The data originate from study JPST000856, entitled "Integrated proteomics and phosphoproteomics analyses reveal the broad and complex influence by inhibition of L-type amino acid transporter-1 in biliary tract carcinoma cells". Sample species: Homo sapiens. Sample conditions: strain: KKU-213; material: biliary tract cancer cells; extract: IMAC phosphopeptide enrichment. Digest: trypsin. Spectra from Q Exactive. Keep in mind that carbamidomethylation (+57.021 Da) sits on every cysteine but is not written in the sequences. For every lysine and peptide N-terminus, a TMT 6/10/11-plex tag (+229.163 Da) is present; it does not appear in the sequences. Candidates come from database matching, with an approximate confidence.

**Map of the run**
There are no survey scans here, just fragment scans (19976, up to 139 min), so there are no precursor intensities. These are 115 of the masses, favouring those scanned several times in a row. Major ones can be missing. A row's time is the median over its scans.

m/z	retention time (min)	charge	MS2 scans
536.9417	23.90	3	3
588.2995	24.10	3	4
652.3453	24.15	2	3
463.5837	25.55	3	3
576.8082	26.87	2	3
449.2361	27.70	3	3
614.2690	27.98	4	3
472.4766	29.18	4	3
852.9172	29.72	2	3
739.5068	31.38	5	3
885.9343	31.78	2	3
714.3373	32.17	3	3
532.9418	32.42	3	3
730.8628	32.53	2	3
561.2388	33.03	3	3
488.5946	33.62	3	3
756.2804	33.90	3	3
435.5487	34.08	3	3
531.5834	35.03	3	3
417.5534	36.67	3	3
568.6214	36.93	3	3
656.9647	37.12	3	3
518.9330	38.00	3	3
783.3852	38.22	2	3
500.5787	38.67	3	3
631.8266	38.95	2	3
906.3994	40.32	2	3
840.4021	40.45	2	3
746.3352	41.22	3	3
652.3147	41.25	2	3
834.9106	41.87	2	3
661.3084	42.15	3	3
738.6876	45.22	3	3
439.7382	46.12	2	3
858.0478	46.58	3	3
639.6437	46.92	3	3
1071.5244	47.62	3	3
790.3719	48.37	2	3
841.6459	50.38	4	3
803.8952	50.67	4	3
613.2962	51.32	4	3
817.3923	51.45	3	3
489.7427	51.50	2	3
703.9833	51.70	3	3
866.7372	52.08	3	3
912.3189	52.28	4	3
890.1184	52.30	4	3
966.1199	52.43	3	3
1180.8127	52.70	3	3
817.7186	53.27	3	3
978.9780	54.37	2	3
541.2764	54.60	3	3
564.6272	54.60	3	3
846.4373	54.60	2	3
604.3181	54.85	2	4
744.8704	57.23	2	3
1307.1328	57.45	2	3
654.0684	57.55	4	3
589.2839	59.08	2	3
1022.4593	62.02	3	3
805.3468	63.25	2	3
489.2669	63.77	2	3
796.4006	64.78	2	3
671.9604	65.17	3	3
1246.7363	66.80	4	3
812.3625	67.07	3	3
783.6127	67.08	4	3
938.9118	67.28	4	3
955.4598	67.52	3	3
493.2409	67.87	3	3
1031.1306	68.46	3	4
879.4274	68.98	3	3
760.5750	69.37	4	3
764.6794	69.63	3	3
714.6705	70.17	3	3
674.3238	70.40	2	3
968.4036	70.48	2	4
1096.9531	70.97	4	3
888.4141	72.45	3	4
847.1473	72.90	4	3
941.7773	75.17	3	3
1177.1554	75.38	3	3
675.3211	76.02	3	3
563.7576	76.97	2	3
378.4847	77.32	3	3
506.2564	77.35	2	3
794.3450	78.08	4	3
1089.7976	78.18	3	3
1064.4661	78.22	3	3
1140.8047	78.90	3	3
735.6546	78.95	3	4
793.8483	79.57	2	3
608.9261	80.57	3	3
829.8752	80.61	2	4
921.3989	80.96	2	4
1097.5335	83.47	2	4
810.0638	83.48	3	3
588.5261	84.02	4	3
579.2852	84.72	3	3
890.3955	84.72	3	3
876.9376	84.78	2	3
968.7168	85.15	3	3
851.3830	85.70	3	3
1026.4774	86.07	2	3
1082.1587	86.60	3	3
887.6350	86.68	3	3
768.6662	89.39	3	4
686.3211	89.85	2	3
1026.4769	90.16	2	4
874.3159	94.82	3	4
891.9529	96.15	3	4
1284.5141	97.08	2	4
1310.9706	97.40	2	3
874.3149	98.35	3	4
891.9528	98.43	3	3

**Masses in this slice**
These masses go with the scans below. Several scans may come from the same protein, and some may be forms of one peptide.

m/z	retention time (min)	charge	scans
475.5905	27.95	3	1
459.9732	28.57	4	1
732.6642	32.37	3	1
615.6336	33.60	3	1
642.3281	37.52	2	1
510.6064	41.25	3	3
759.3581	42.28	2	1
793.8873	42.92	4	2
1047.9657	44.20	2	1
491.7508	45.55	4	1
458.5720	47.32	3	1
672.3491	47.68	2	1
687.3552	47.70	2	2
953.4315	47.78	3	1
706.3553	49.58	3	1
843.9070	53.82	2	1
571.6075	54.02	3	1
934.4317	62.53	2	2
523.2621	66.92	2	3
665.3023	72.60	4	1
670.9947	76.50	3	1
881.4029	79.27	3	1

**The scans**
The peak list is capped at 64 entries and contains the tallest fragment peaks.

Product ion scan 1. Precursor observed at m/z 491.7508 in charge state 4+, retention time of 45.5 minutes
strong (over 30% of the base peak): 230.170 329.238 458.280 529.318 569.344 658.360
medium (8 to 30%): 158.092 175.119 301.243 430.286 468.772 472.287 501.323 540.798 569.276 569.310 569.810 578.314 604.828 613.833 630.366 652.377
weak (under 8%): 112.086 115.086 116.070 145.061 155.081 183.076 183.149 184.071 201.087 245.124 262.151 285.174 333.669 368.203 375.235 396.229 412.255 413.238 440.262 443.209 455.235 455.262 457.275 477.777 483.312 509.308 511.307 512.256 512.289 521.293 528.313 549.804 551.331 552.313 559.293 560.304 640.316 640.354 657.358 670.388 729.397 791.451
Assignments:
m/z 175.119: y1 +R
m/z 262.151: y2 +S
m/z 375.235: y3 +L
m/z 472.287: y4 +P
m/z 569.344: y5 +P
m/z 285.174: y5^2
m/z 329.238: b1 +V
m/z 458.280: b2 +E
m/z 529.318: b3 +A
m/z 658.360: b4 +E
m/z 729.397: b5 +A
m/z 158.092: y1-17
m/z 245.124: y2-17
m/z 455.262: y4-17
m/z 551.331: y5-18
m/z 552.313: y5-17
m/z 652.377: y6-98
m/z 468.772: y9-98^2
m/z 512.289: y10-98^2
m/z 540.798: y11-98^2
m/z 569.310: y12-98^2
m/z 604.828: y13-98^2
m/z 511.307: b3-18
m/z 640.354: b4-18
m/z 301.243: a1
m/z 430.286: a2
m/z 501.323: a3
m/z 630.366: a4
m/z 145.061: int GS
m/z 183.076: int EA-18
m/z 201.087: int EA
m/z 112.086: imm. R-17
m/z 230.170: whole tag
m/z 569.810: y12-98^2 13C
Proposed sequence: VEAEAGGSGART[Phospho]PPLSR
Match probability: 75%
Not ruled out: VEAEAGGS[Phospho]GARTPPLSR, 20%
Positional isomers that this scan does not fully resolve.

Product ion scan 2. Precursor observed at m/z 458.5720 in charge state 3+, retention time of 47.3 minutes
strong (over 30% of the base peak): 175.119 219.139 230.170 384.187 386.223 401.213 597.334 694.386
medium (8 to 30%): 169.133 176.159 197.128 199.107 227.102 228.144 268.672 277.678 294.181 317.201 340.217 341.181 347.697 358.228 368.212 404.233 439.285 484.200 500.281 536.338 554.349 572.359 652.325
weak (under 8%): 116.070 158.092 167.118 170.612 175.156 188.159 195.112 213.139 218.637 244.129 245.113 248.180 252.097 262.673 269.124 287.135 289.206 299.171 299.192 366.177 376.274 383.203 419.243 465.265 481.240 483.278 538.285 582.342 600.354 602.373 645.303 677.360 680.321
Assignments:
m/z 175.119: y1 +R
m/z 401.213: y3 +PE
m/z 500.281: y4 +V
m/z 597.334: y5 +P
m/z 299.171: y5^2
m/z 694.386: y6 +P
m/z 347.697: y6^2
m/z 317.201: b1 +S
m/z 484.200: b2 +S[Phospho]
m/z 680.321: b4 +PV
m/z 158.092: y1-17
m/z 287.135: y2-17
m/z 383.203: y3-18
m/z 384.187: y3-17
m/z 677.360: y6-17
m/z 386.223: b2-98
m/z 483.278: b3-98
m/z 582.342: b4-98
m/z 289.206: a1
m/z 652.325: a4
m/z 167.118: int PP-28
m/z 169.133: int PV-28
m/z 195.112: int PP
m/z 197.128: int PV
m/z 199.107: int PE-28
m/z 227.102: int PE
m/z 294.181: int PVP
m/z 230.170: whole tag
Proposed sequence: SS[Phospho]PVPPVPER
Match probability: 98%

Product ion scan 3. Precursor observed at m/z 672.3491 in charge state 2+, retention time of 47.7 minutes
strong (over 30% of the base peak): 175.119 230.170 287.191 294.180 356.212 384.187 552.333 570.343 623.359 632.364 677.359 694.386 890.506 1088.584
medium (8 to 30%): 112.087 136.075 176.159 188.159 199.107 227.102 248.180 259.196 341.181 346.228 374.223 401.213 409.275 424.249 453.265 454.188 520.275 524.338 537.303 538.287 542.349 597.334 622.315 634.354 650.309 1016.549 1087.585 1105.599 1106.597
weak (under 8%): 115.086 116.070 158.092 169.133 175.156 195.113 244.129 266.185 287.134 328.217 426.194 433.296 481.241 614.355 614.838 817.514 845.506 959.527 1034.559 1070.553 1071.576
Assignments:
m/z 175.119: y1 +R
m/z 401.213: y3 +PE
m/z 597.334: y5 +PV
m/z 694.386: y6 +P
m/z 890.506: y8 +PV
m/z 287.191: b1 +G
m/z 454.188: b2 +S[Phospho]
m/z 650.309: b4 +PV
m/z 158.092: y1-17
m/z 287.134: y2-17
m/z 384.187: y3-17
m/z 677.359: y6-17
m/z 959.527: y9-98
m/z 356.212: b2-98
m/z 453.265: b3-98
m/z 552.333: b4-98
m/z 845.506: b7-98
m/z 259.196: a1
m/z 426.194: a2
m/z 622.315: a4
m/z 623.359: precursor-98^2
m/z 195.113: int PP
m/z 199.107: int PE-28
m/z 227.102: int PE
m/z 294.180: int PVP
m/z 520.275: int PPVPE
m/z 112.087: imm. R-17
m/z 230.170: whole tag
Proposed sequence: GS[Phospho]PVPPVPER
Match probability: 99%

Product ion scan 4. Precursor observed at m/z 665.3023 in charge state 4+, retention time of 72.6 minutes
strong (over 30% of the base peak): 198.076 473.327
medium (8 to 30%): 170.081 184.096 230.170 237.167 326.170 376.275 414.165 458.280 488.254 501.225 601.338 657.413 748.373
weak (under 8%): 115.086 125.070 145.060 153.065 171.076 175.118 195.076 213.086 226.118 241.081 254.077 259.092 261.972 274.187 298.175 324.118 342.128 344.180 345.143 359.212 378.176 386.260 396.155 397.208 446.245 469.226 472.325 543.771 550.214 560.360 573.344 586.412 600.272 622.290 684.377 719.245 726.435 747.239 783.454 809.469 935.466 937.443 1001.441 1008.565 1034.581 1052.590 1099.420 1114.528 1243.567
Assignments:
m/z 376.275: y1 +K
m/z 473.327: y2 +P
m/z 237.167: y2^2
m/z 586.412: y3 +I
m/z 359.212: b1 +E
m/z 488.254: b2 +E
m/z 601.338: b3 +L
m/z 748.373: b4 +M[Oxidation]
m/z 684.377: b4-64
m/z 1099.420: b7-98
m/z 573.344: a3
m/z 298.175: int SIP
m/z 230.170: whole tag
Proposed sequence: EELM[Oxidation]S[Phospho]S[Phospho]DLEETAGSTSIPK
Match probability: 75%
Not ruled out: other, 25%

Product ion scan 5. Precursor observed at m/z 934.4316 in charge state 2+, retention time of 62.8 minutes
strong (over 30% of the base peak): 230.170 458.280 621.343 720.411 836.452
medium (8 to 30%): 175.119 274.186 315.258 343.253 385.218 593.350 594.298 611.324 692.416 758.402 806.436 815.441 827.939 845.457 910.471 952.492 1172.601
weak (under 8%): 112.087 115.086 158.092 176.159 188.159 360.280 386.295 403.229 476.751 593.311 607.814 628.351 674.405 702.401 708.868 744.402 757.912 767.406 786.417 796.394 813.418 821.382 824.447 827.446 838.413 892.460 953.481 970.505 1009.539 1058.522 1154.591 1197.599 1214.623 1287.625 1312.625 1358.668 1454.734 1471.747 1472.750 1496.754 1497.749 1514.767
Assignments:
m/z 175.119: y1 +R
m/z 274.186: y2 +V
m/z 403.229: y3 +E
m/z 343.253: b1 +L
m/z 458.280: b2 +D
m/z 621.343: b3 +Y
m/z 720.411: b4 +V
m/z 158.092: y1-17
m/z 385.218: y3-18
m/z 628.351: y5-98
m/z 786.417: y7-98
m/z 702.401: b4-18
m/z 315.258: a1
m/z 593.350: a3
m/z 692.416: a4
m/z 112.087: imm. R-17
m/z 230.170: whole tag
Proposed sequence: LDYVPS[Phospho]SAS[Phospho]REVR
Match probability: 80%
Not ruled out: LDYVPS[Phospho]S[Phospho]ASREVR, 15%
Positional isomers that this scan does not fully resolve.

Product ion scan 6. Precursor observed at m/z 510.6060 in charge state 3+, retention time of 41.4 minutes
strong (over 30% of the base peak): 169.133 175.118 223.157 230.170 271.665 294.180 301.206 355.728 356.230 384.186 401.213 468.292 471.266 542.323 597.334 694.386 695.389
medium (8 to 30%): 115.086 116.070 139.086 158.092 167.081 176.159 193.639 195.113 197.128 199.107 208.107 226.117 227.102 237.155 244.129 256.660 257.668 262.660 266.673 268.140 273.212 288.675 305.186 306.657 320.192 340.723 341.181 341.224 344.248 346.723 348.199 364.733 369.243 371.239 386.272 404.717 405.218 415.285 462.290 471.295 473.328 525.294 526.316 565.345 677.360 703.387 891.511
Against scan 2, this peptide measures about 156.10 Da heavier. Shared peaks include scan 2's y1, y3, y5 and y6.
Assignments:
m/z 175.118: y1 +R
m/z 401.213: y3 +PE
m/z 597.334: y5 +PV
m/z 694.386: y6 +P
m/z 386.272: b1 +R
m/z 193.639: b1^2
m/z 237.155: b2^2 +S
m/z 158.092: y1-17
m/z 384.186: y3-17
m/z 677.360: y6-17
m/z 542.323: b3-98
m/z 271.665: b3-98^2
m/z 320.192: b4-98^2
m/z 294.180: int PVP
m/z 230.170: whole tag
Proposed sequence: RSS[Phospho]PVPPVPER
Match probability: 95%

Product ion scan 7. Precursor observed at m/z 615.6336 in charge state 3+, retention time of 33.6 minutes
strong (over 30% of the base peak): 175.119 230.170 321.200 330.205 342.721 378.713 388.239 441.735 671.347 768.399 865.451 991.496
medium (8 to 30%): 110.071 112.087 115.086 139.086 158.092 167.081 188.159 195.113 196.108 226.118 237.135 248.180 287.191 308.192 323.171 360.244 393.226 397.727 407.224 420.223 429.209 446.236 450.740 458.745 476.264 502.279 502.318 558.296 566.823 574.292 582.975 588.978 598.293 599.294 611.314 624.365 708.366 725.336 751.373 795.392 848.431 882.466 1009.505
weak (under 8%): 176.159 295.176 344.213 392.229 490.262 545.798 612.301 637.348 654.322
Assignments:
m/z 175.119: y1 +R
m/z 446.236: y4 +PSS
m/z 574.292: y6 +GA
m/z 671.347: y7 +P
m/z 768.399: y8 +P
m/z 865.451: y9 +P
m/z 287.191: b1 +G
m/z 388.239: b2 +T
m/z 321.200: b4^2 +PR
m/z 378.713: b5^2 +N[Deamidated]
m/z 407.224: b6^2 +G
m/z 158.092: y1-17
m/z 429.209: y4-17
m/z 654.322: y7-17
m/z 751.373: y8-17
m/z 848.431: y9-17
m/z 991.496: y11-98
m/z 624.365: b4-17
m/z 882.466: b7-98
m/z 441.735: b7-98^2
m/z 490.262: b8-98^2
m/z 360.244: a2
m/z 582.975: precursor-98^3
m/z 195.113: int PP
m/z 226.118: int PGA
m/z 323.171: int PPGA
m/z 420.223: int PPPGA
m/z 112.087: imm. R-17
m/z 230.170: whole tag
Proposed sequence: GTPRN[Deamidated]GS[Phospho]PPPGAPSSR
Match probability: 90%

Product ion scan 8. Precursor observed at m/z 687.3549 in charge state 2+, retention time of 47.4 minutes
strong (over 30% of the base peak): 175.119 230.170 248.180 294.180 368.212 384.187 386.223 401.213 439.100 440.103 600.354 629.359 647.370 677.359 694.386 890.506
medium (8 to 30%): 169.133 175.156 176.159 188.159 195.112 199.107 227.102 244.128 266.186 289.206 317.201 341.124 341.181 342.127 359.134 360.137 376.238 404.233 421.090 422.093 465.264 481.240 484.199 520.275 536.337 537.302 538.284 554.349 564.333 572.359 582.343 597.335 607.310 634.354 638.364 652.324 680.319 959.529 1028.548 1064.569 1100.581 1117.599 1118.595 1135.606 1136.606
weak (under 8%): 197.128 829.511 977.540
The same neutral mass as scan 2, at another charge and at about the same time. Recurring here: that scan's b1, b2, b4, y1, y3, y5 and y6.
Assignments:
m/z 175.119: y1 +R
m/z 401.213: y3 +PE
m/z 597.335: y5 +PV
m/z 694.386: y6 +P
m/z 890.506: y8 +PV
m/z 317.201: b1 +S
m/z 484.199: b2 +S[Phospho]
m/z 680.319: b4 +PV
m/z 384.187: y3-17
m/z 677.359: y6-17
m/z 959.529: y9-98
m/z 386.223: b2-98
m/z 582.343: b4-98
m/z 289.206: a1
m/z 652.324: a4
m/z 638.364: precursor-98^2
m/z 294.180: int PVP
m/z 520.275: int PPVPE
m/z 230.170: whole tag
Proposed sequence: SS[Phospho]PVPPVPER
Match probability: 95%

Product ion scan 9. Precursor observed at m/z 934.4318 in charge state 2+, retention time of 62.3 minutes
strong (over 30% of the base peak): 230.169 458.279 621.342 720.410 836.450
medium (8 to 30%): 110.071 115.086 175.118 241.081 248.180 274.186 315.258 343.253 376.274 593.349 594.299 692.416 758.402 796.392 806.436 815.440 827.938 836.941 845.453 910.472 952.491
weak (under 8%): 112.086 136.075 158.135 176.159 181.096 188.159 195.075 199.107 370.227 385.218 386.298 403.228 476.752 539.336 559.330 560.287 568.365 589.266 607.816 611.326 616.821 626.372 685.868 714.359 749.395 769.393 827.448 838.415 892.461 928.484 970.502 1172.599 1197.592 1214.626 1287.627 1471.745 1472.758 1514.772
Assignments:
m/z 175.118: y1 +R
m/z 274.186: y2 +V
m/z 403.228: y3 +E
m/z 559.330: y4 +R
m/z 343.253: b1 +L
m/z 458.279: b2 +D
m/z 621.342: b3 +Y
m/z 720.410: b4 +V
m/z 385.218: y3-18
m/z 315.258: a1
m/z 593.349: a3
m/z 692.416: a4
m/z 112.086: imm. R-17
m/z 136.075: imm. Y
m/z 230.169: whole tag
Proposed sequence: LDYVPS[Phospho]SAS[Phospho]REVR
Match probability: 45%
Not ruled out: LDYVPS[Phospho]S[Phospho]ASREVR, 35%; LDYVPSS[Phospho]AS[Phospho]REVR, 20%
Positional isomers that this scan does not fully resolve.

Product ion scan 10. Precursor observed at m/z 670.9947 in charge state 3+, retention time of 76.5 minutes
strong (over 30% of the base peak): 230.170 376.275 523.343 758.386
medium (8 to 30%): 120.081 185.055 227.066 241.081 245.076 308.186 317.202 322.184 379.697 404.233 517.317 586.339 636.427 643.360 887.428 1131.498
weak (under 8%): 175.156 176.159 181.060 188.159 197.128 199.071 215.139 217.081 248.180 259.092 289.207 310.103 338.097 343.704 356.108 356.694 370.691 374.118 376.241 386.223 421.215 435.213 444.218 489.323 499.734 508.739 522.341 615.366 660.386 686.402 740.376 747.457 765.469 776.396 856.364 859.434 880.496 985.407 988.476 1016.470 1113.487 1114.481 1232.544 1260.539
Assignments: no assignments
Proposed sequence: no peptide assigned

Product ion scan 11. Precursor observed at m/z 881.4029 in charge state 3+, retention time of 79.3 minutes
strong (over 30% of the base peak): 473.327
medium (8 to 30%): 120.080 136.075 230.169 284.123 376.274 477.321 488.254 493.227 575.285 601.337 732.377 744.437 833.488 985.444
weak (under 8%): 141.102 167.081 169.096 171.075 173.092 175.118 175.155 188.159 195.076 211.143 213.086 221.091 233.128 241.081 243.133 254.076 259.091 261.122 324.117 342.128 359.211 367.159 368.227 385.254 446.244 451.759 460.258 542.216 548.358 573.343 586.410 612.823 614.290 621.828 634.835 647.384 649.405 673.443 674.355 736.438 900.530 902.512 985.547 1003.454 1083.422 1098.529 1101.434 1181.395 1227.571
Assignments:
m/z 376.274: y1 +K
m/z 473.327: y2 +P
m/z 586.410: y3 +I
m/z 673.443: y4 +S
m/z 359.211: b1 +E
m/z 488.254: b2 +E
m/z 601.337: b3 +L
m/z 732.377: b4 +M
m/z 1101.434: b7 +S[Phospho]SD
m/z 900.530: y7-98
m/z 1003.454: b7-98
m/z 1083.422: b7-18
m/z 460.258: a2
m/z 573.343: a3
m/z 173.092: int TA
m/z 211.143: int IP
m/z 241.081: int EE-18
m/z 243.133: int EL
m/z 259.091: int EE
m/z 230.169: whole tag
Proposed sequence: EELMS[Phospho]SDLEETAGS[Phospho]TSIPK
Match probability: 40%
Not ruled out: EELMS[Phospho]SDLEETAGST[Phospho]SIPK, 20%; EELMSS[Phospho]DLEETAGS[Phospho]TSIPK, 10%; EELMS[Phospho]SDLEET[Phospho]AGSTSIPK, 10%; other, 20%
Positional isomers that this scan does not fully resolve.

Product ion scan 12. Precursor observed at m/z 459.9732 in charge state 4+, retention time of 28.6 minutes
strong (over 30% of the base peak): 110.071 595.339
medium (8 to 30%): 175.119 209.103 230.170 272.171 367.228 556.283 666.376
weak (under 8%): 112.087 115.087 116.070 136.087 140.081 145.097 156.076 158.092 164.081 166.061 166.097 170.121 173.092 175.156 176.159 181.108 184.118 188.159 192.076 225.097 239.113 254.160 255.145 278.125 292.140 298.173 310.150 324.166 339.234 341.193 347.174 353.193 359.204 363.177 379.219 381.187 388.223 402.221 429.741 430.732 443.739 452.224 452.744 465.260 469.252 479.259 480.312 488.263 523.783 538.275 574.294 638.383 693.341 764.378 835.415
Assignments:
m/z 175.119: y1 +R
m/z 272.171: y2 +P
m/z 367.228: b1 +H
m/z 184.118: b1^2
m/z 480.312: b2 +L
m/z 595.339: b3 +D
m/z 298.173: b3^2
m/z 666.376: b4 +A
m/z 402.221: b5^2 +H
m/z 452.744: b6^2 +T
m/z 488.263: b7^2 +A
m/z 523.783: b8^2 +A
m/z 158.092: y1-17
m/z 254.160: y2-18
m/z 255.145: y2-17
m/z 341.193: y3-98
m/z 469.252: y4-98
m/z 556.283: y5-98
m/z 693.341: y6-98
m/z 347.174: y6-98^2
m/z 764.378: y7-98
m/z 835.415: y8-98
m/z 443.739: b6-18^2
m/z 479.259: b7-18^2
m/z 339.234: a1
m/z 638.383: a4
m/z 145.097: int TA-28
m/z 173.092: int TA
m/z 181.108: int AH-28
m/z 209.103: int AH
m/z 225.097: int HS
m/z 239.113: int HT
m/z 292.140: int AHT-18
m/z 310.150: int AHT
m/z 381.187: int AHTA
m/z 110.071: imm. H
m/z 112.087: imm. R-17
m/z 230.170: whole tag
Proposed sequence: HLDAHTAAHSQS[Phospho]PR
Match probability: 90%
Not ruled out: HLDAHTAAHS[Phospho]QSPR, 10%
Positional isomers that this scan does not fully resolve.

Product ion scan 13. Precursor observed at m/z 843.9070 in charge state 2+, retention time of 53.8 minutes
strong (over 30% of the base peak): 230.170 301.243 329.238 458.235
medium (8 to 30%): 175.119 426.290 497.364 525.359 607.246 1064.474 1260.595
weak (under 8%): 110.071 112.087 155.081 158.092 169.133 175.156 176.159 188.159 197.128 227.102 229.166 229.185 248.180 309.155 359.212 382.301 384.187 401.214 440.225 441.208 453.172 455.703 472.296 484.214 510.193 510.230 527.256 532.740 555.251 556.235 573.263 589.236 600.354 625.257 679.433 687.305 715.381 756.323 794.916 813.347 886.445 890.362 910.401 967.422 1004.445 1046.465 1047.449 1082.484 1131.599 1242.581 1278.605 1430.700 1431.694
Assignments:
m/z 175.119: y1 +R
m/z 401.214: y3 +PE
m/z 458.235: y4 +G
m/z 573.263: y5 +N[Deamidated]
m/z 687.305: y7 +GG
m/z 329.238: b1 +V
m/z 426.290: b2 +P
m/z 525.359: b3 +V
m/z 679.433: b5 +PG
m/z 158.092: y1-17
m/z 384.187: y3-17
m/z 440.225: y4-18
m/z 441.208: y4-17
m/z 555.251: y5-18
m/z 556.235: y5-17
m/z 756.323: y8-98
m/z 813.347: y9-98
m/z 910.401: y10-98
m/z 455.703: y10-98^2
m/z 967.422: y11-98
m/z 484.214: y11-98^2
m/z 1064.474: y12-98
m/z 532.740: y12-98^2
m/z 1260.595: y14-98
m/z 1131.599: b11-98
m/z 301.243: a1
m/z 497.364: a3
m/z 794.916: precursor-98^2
m/z 155.081: int PG
m/z 169.133: int PV-28
m/z 197.128: int PV
m/z 227.102: int PE
m/z 309.155: int PGPG
m/z 112.087: imm. R-17
m/z 230.170: whole tag
Proposed sequence: VPVPGPGS[Phospho]GGN[Deamidated]GPER
Match probability: 90%

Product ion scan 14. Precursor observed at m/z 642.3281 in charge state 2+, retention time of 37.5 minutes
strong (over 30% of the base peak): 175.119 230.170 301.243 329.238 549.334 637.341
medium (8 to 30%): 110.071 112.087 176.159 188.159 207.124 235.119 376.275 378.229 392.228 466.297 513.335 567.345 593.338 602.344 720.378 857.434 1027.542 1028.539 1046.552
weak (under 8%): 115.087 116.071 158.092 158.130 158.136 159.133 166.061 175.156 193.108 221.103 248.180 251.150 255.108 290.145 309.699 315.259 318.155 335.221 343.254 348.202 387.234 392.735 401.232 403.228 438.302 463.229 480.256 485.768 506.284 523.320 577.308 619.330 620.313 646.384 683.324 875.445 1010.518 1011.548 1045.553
Assignments:
m/z 175.119: y1 +R
m/z 290.145: y2 +D
m/z 403.228: y3 +L
m/z 637.341: y5 +PH
m/z 329.238: b1 +V
m/z 466.297: b2 +H
m/z 158.092: y1-17
m/z 619.330: y5-18
m/z 620.313: y5-17
m/z 720.378: y6-98
m/z 857.434: y7-98
m/z 549.334: b3-98
m/z 646.384: b4-98
m/z 392.228: b5-98^2
m/z 1011.548: b7-98
m/z 506.284: b7-98^2
m/z 301.243: a1
m/z 438.302: a2
m/z 593.338: precursor-98^2
m/z 207.124: int PH-28
m/z 235.119: int PH
m/z 251.150: int HL
m/z 348.202: int PHL
m/z 463.229: int PHLD
m/z 110.071: imm. H
m/z 112.087: imm. R-17
m/z 230.170: whole tag
Proposed sequence: VHT[Phospho]PHLDR
Match probability: 99%

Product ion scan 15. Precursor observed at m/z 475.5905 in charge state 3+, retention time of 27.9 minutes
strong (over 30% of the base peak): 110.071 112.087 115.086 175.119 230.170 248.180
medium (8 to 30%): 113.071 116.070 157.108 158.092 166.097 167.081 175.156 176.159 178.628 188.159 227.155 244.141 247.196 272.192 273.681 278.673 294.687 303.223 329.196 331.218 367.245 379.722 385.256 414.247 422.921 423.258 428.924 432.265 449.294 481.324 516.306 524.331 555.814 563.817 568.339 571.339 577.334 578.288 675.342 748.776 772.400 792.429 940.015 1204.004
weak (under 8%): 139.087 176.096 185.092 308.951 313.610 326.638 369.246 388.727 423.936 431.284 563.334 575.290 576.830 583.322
Assignments:
m/z 175.119: y1 +R
m/z 331.218: b1 +T
m/z 432.265: b2 +T
m/z 294.687: b3^2 +R
m/z 157.108: y1-18
m/z 158.092: y1-17
m/z 524.331: y4-17
m/z 571.339: b3-17
m/z 329.196: b4-98^2
m/z 576.830: b8-98^2
m/z 303.223: a1
m/z 112.087: imm. R-17
m/z 230.170: whole tag
m/z 577.334: b8-98^2 13C
Proposed sequence: TTRS[Phospho]EPIRR
Match probability: 70%
Not ruled out: other, 30%

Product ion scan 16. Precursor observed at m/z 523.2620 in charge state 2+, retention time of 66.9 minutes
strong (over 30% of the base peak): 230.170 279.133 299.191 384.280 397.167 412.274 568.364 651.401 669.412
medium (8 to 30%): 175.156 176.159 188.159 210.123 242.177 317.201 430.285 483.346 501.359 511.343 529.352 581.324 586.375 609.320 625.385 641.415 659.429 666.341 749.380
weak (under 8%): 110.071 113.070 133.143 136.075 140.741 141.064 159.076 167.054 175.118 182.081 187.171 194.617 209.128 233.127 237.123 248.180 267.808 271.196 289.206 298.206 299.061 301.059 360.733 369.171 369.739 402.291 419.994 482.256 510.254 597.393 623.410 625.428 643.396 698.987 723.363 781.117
Assignments:
m/z 182.081: y1 +Y
m/z 279.133: y2 +P
m/z 397.167: b1 +S[Phospho]
m/z 510.254: b2 +L
m/z 609.320: b3 +V
m/z 666.341: b4 +G
m/z 412.274: b2-98
m/z 511.343: b3-98
m/z 568.364: b4-98
m/z 669.412: b5-98
m/z 749.380: b5-18
m/z 369.171: a1
m/z 482.256: a2
m/z 581.324: a3
m/z 141.064: int GT-18
m/z 159.076: int GT
m/z 136.075: imm. Y
m/z 230.170: whole tag
Proposed sequence: S[Phospho]LVGTPY
Match probability: 99%

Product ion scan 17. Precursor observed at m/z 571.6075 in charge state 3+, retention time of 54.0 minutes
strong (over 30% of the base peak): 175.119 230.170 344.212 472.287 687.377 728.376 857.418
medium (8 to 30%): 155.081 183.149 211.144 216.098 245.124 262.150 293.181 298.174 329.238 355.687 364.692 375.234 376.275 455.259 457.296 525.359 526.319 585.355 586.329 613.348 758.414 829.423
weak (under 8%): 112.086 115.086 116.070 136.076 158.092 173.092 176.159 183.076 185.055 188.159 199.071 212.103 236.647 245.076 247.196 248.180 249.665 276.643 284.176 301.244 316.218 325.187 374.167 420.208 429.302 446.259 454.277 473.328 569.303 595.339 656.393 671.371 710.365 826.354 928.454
Assignments:
m/z 175.119: y1 +R
m/z 262.150: y2 +S
m/z 375.234: y3 +I
m/z 472.287: y4 +P
m/z 236.647: y4^2
m/z 586.329: y5 +N
m/z 687.377: y6 +T
m/z 758.414: y7 +A
m/z 344.212: b1 +N
m/z 457.296: b2 +L
m/z 826.354: b5 +S[Phospho]SD
m/z 158.092: y1-17
m/z 245.124: y2-17
m/z 454.277: y4-18
m/z 455.259: y4-17
m/z 569.303: y5-17
m/z 526.319: b3-98
m/z 613.348: b4-98
m/z 728.376: b5-98
m/z 857.418: b6-98
m/z 928.454: b7-98
m/z 316.218: a1
m/z 429.302: a2
m/z 155.081: int AT-18
m/z 173.092: int AT
m/z 183.149: int PI-28
m/z 211.144: int PI
m/z 212.103: int NP
m/z 216.098: int TN
m/z 245.076: int DE
m/z 298.174: int PIS
m/z 325.187: int NPI
m/z 112.086: imm. R-17
m/z 230.170: whole tag
Proposed sequence: NLS[Phospho]SDEATNPISR
Match probability: 70%
Not ruled out: NLSS[Phospho]DEATNPISR, 25%
Positional isomers that this scan does not fully resolve.

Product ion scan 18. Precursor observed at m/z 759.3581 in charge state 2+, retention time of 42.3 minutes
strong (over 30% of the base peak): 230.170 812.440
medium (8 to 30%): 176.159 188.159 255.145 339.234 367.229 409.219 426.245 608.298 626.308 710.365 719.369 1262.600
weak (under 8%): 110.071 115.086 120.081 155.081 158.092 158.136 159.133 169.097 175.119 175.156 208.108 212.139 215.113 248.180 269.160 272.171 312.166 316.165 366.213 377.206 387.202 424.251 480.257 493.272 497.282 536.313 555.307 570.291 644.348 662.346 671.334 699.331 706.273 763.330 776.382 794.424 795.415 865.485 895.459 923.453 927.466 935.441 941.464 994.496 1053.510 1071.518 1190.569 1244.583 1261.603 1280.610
Assignments:
m/z 175.119: y1 +R
m/z 272.171: y2 +P
m/z 426.245: y4 +PG
m/z 497.282: y5 +A
m/z 644.348: y6 +F
m/z 812.440: y8 +PA
m/z 927.466: y9 +D
m/z 367.229: b1 +H
m/z 424.251: b2 +G
m/z 706.273: b4 +S[Phospho]D
m/z 158.092: y1-17
m/z 255.145: y2-17
m/z 312.166: y3-17
m/z 409.219: y4-17
m/z 480.257: y5-17
m/z 795.415: y8-17
m/z 1053.510: y11-98
m/z 493.272: b3-98
m/z 608.298: b4-98
m/z 776.382: b6-98
m/z 923.453: b7-98
m/z 994.496: b8-98
m/z 339.234: a1
m/z 710.365: precursor-98^2
m/z 155.081: int PG
m/z 169.097: int PA
m/z 316.165: int PAF
m/z 387.202: int PAFA
m/z 110.071: imm. H
m/z 120.081: imm. F
m/z 230.170: whole tag
Proposed sequence: HGS[Phospho]DPAFAPGPR
Match probability: 99%

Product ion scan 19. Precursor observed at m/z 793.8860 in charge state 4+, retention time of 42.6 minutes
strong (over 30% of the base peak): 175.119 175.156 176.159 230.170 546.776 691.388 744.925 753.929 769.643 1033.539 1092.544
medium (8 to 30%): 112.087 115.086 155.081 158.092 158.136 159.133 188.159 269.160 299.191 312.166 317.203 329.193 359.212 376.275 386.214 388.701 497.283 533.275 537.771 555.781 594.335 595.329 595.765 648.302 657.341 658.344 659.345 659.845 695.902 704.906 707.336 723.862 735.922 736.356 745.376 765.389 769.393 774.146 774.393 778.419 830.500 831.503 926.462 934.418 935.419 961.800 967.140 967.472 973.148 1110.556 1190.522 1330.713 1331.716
Assignments:
m/z 175.119: y1 +R
m/z 329.193: y3 +PG
m/z 497.283: y5 +PA
m/z 594.335: y6 +P
m/z 691.388: y7 +P
m/z 778.419: y8 +S
m/z 1033.539: y11 +PGT
m/z 595.329: y12^2 +R
m/z 659.845: y13^2 +E
m/z 774.393: y19^3
m/z 317.203: b1 +S
m/z 158.092: y1-17
m/z 312.166: y3-17
m/z 769.393: precursor-98^4
m/z 112.087: imm. R-17
m/z 230.170: whole tag
m/z 769.643: precursor-98^4 13C
Proposed sequence: SPS[Phospho]RDKEEEEEERPGTSPPPAPGR
Match probability: 50%
Not ruled out: S[Phospho]PSRDKEEEEEERPGTSPPPAPGR, 40%
Positional isomers that this scan does not fully resolve.

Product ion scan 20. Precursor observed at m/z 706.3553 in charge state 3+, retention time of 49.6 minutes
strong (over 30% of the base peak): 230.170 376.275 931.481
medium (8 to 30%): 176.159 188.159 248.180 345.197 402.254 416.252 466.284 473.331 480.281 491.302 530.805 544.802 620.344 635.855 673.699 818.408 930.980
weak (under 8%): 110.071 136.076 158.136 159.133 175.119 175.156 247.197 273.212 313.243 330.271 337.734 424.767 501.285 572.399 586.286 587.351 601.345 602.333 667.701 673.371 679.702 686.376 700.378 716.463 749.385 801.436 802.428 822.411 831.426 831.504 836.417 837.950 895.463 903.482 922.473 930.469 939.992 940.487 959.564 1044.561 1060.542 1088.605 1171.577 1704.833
Assignments:
m/z 376.275: y1 +K
m/z 491.302: y2 +D
m/z 620.344: y3 +E
m/z 749.385: y4 +E
m/z 345.197: b1 +D
m/z 831.504: b3 +KE
m/z 416.252: b3^2
m/z 959.564: b4 +Q
m/z 480.281: b4^2
m/z 1088.605: b5 +E
m/z 544.802: b5^2
m/z 601.345: b6^2 +L
m/z 602.333: y3-18
m/z 818.408: y5-98
m/z 1060.542: y7-98
m/z 837.950: y10-98^2
m/z 635.855: b7-98^2
m/z 700.378: b8-98^2
m/z 822.411: b10-98^2
m/z 673.699: precursor-98^3
m/z 230.170: whole tag
Proposed sequence: DKEQELS[Phospho]EEDK
Match probability: 90%

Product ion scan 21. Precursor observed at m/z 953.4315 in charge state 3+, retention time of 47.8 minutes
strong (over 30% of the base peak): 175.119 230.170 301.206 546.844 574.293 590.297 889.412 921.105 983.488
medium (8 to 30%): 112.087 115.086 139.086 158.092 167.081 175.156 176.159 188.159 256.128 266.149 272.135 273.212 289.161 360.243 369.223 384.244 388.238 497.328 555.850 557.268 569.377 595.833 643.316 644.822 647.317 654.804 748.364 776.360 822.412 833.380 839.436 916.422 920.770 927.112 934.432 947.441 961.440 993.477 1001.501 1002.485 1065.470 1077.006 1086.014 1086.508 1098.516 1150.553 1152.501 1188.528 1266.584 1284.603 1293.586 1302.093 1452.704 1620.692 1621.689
Assignments:
m/z 175.119: y1 +R
m/z 289.161: y2 +N
m/z 574.293: y5 +PST
m/z 301.206: b1 +A
m/z 388.238: b2 +S
m/z 590.297: b4 +SD
m/z 647.317: b5 +G
m/z 776.360: b6 +E
m/z 833.380: b7 +G
m/z 934.432: b8 +T
m/z 1065.470: b9 +M
m/z 1152.501: b10 +S
m/z 654.804: b11^2 +R
m/z 889.412: b16^2
m/z 961.440: b18^2 +GS
m/z 158.092: y1-17
m/z 272.135: y2-17
m/z 557.268: y5-17
m/z 643.316: y6-98
m/z 839.436: y8-98
m/z 983.488: y10-98
m/z 1098.516: y11-98
m/z 1284.603: y13-98
m/z 1452.704: y15-98
m/z 1086.014: y22-98^2
m/z 916.422: b8-18
m/z 1293.586: b25-98^2
m/z 273.212: a1
m/z 360.243: a2
m/z 748.364: a6
m/z 920.770: precursor-98^3
m/z 256.128: int PAS
m/z 112.087: imm. R-17
m/z 230.170: whole tag
m/z 921.105: precursor-98^3 13C
m/z 1086.508: y22-98^2 13C
Proposed sequence: ASSDGEGTMSRPASVDGSPVS[Phospho]PSTNR
Match probability: 99%

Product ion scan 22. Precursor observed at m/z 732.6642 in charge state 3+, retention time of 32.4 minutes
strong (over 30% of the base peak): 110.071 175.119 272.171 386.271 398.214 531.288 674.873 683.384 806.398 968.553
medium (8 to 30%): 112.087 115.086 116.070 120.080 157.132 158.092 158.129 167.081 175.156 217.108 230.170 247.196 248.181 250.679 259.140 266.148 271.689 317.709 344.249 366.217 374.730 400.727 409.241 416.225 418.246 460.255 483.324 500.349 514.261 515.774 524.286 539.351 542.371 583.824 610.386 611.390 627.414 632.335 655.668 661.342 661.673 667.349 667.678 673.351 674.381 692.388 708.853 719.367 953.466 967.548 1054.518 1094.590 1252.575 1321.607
Assignments:
m/z 175.119: y1 +R
m/z 531.288: y5
m/z 266.148: y5^2
m/z 632.335: y6 +T
m/z 719.367: y7 +S
m/z 806.398: y8 +S
m/z 953.466: y9 +F
m/z 386.271: b1 +R
m/z 542.371: b2 +R
m/z 271.689: b2^2
m/z 158.092: y1-17
m/z 259.140: y2-17
m/z 416.225: y4-18
m/z 514.261: y5-17
m/z 1252.575: y12-98
m/z 374.730: b4-98^2
m/z 418.246: b5-98^2
m/z 110.071: imm. H
m/z 112.087: imm. R-17
m/z 120.080: imm. F
m/z 230.170: whole tag
Proposed sequence: RRHS[Phospho]SET[Phospho]FSSTPSATR
Match probability: 65%
Not ruled out: RRHS[Phospho]S[Phospho]ETFSSTPSATR, 35%
Positional isomers that this scan does not fully resolve.

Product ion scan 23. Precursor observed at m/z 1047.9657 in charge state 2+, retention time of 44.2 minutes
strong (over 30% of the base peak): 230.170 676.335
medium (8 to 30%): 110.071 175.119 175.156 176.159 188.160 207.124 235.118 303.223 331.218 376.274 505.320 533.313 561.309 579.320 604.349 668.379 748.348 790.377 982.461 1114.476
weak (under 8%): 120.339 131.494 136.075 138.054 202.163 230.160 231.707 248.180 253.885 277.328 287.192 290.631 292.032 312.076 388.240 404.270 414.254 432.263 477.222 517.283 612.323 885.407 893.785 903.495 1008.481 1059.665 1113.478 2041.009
Assignments:
m/z 376.274: y1 +K
m/z 505.320: y2 +E
m/z 748.348: y3 +Y[Phospho]
m/z 885.407: y4 +H
m/z 982.461: y5 +P
m/z 331.218: b1 +T
m/z 432.263: b2 +T
m/z 561.309: b3 +E
m/z 676.335: b4 +N[Deamidated]
m/z 790.377: b5 +N
m/z 1113.478: b7 +YC
m/z 414.254: b2-18
m/z 303.223: a1
m/z 404.270: a2
m/z 533.313: a3
m/z 207.124: int PH-28
m/z 235.118: int PH
m/z 110.071: imm. H
m/z 136.075: imm. Y
m/z 230.170: whole tag
Proposed sequence: TTEN[Deamidated]NYCPHY[Phospho]EK
Match probability: 90%

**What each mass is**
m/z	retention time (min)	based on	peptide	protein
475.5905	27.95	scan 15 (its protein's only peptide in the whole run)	TTRS[Phospho]EPIRR (uncertain)	MAP2, if the peptide is right (rests on one peptide)
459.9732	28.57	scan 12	HLDAHTAAHSQS[Phospho]PR (site uncertain)	SUN1
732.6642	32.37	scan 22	RRHS[Phospho]SET[Phospho]FSSTPSATR (site uncertain)	IRS1
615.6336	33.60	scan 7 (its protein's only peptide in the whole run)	GTPRN[Deamidated]GS[Phospho]PPPGAPSSR	TSC22D4 (rests on one peptide)
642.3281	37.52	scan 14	VHT[Phospho]PHLDR	MET
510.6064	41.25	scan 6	RSS[Phospho]PVPPVPER	FAM83H
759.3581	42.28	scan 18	HGS[Phospho]DPAFAPGPR	FAM83H
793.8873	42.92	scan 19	SPS[Phospho]RDKEEEEEERPGTSPPPAPGR (site uncertain)	CRYBG3
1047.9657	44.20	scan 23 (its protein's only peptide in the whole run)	TTEN[Deamidated]NYCPHY[Phospho]EK	EFNB1 (rests on one peptide)
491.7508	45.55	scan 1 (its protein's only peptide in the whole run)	VEAEAGGSGART[Phospho]PPLSR (site uncertain)	TSC22D4 (rests on one peptide)
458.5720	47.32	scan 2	SS[Phospho]PVPPVPER	FAM83H
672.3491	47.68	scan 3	GS[Phospho]PVPPVPER	FAM83H
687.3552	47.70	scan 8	SS[Phospho]PVPPVPER	FAM83H
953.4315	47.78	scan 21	ASSDGEGTMSRPASVDGSPVS[Phospho]PSTNR	IRS1
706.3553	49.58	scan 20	DKEQELS[Phospho]EEDK	PSMD2
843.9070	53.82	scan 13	VPVPGPGS[Phospho]GGN[Deamidated]GPER	FAM83H
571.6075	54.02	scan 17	NLS[Phospho]SDEATNPISR (site uncertain)	NUFIP2
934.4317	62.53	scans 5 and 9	LDYVPS[Phospho]SAS[Phospho]REVR (site uncertain)	FAM83H
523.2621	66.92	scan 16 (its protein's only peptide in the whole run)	S[Phospho]LVGTPY	PAK4 (or a close relative) (rests on one peptide)
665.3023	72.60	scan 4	EELM[Oxidation]S[Phospho]S[Phospho]DLEETAGSTSIPK (uncertain)	NOP56, if the peptide is right
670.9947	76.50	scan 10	unassigned	-
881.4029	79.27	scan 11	EELMS[Phospho]SDLEETAGS[Phospho]TSIPK (site uncertain)	NOP56

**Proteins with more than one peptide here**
- Scans 1 and 7: 2 peptides of TSC22 domain family protein 4 (TSC22D4, Q9Y3Q8). These scans cover residues 56-71 and 218-234 of its 395 residues.
- Scans 2, 3, 5, 6, 8, 9, 13 and 18: 6 peptides of Protein FAM83H (FAM83H, Q6ZRV2). These scans cover residues 508-532, 640-654 and 913-933 of its 1179 residues.
- Scans 21 and 22: 2 peptides of Insulin receptor substrate 1 (IRS1, P35568). These scans cover residues 328-353 and 1097-1112 of its 1242 residues.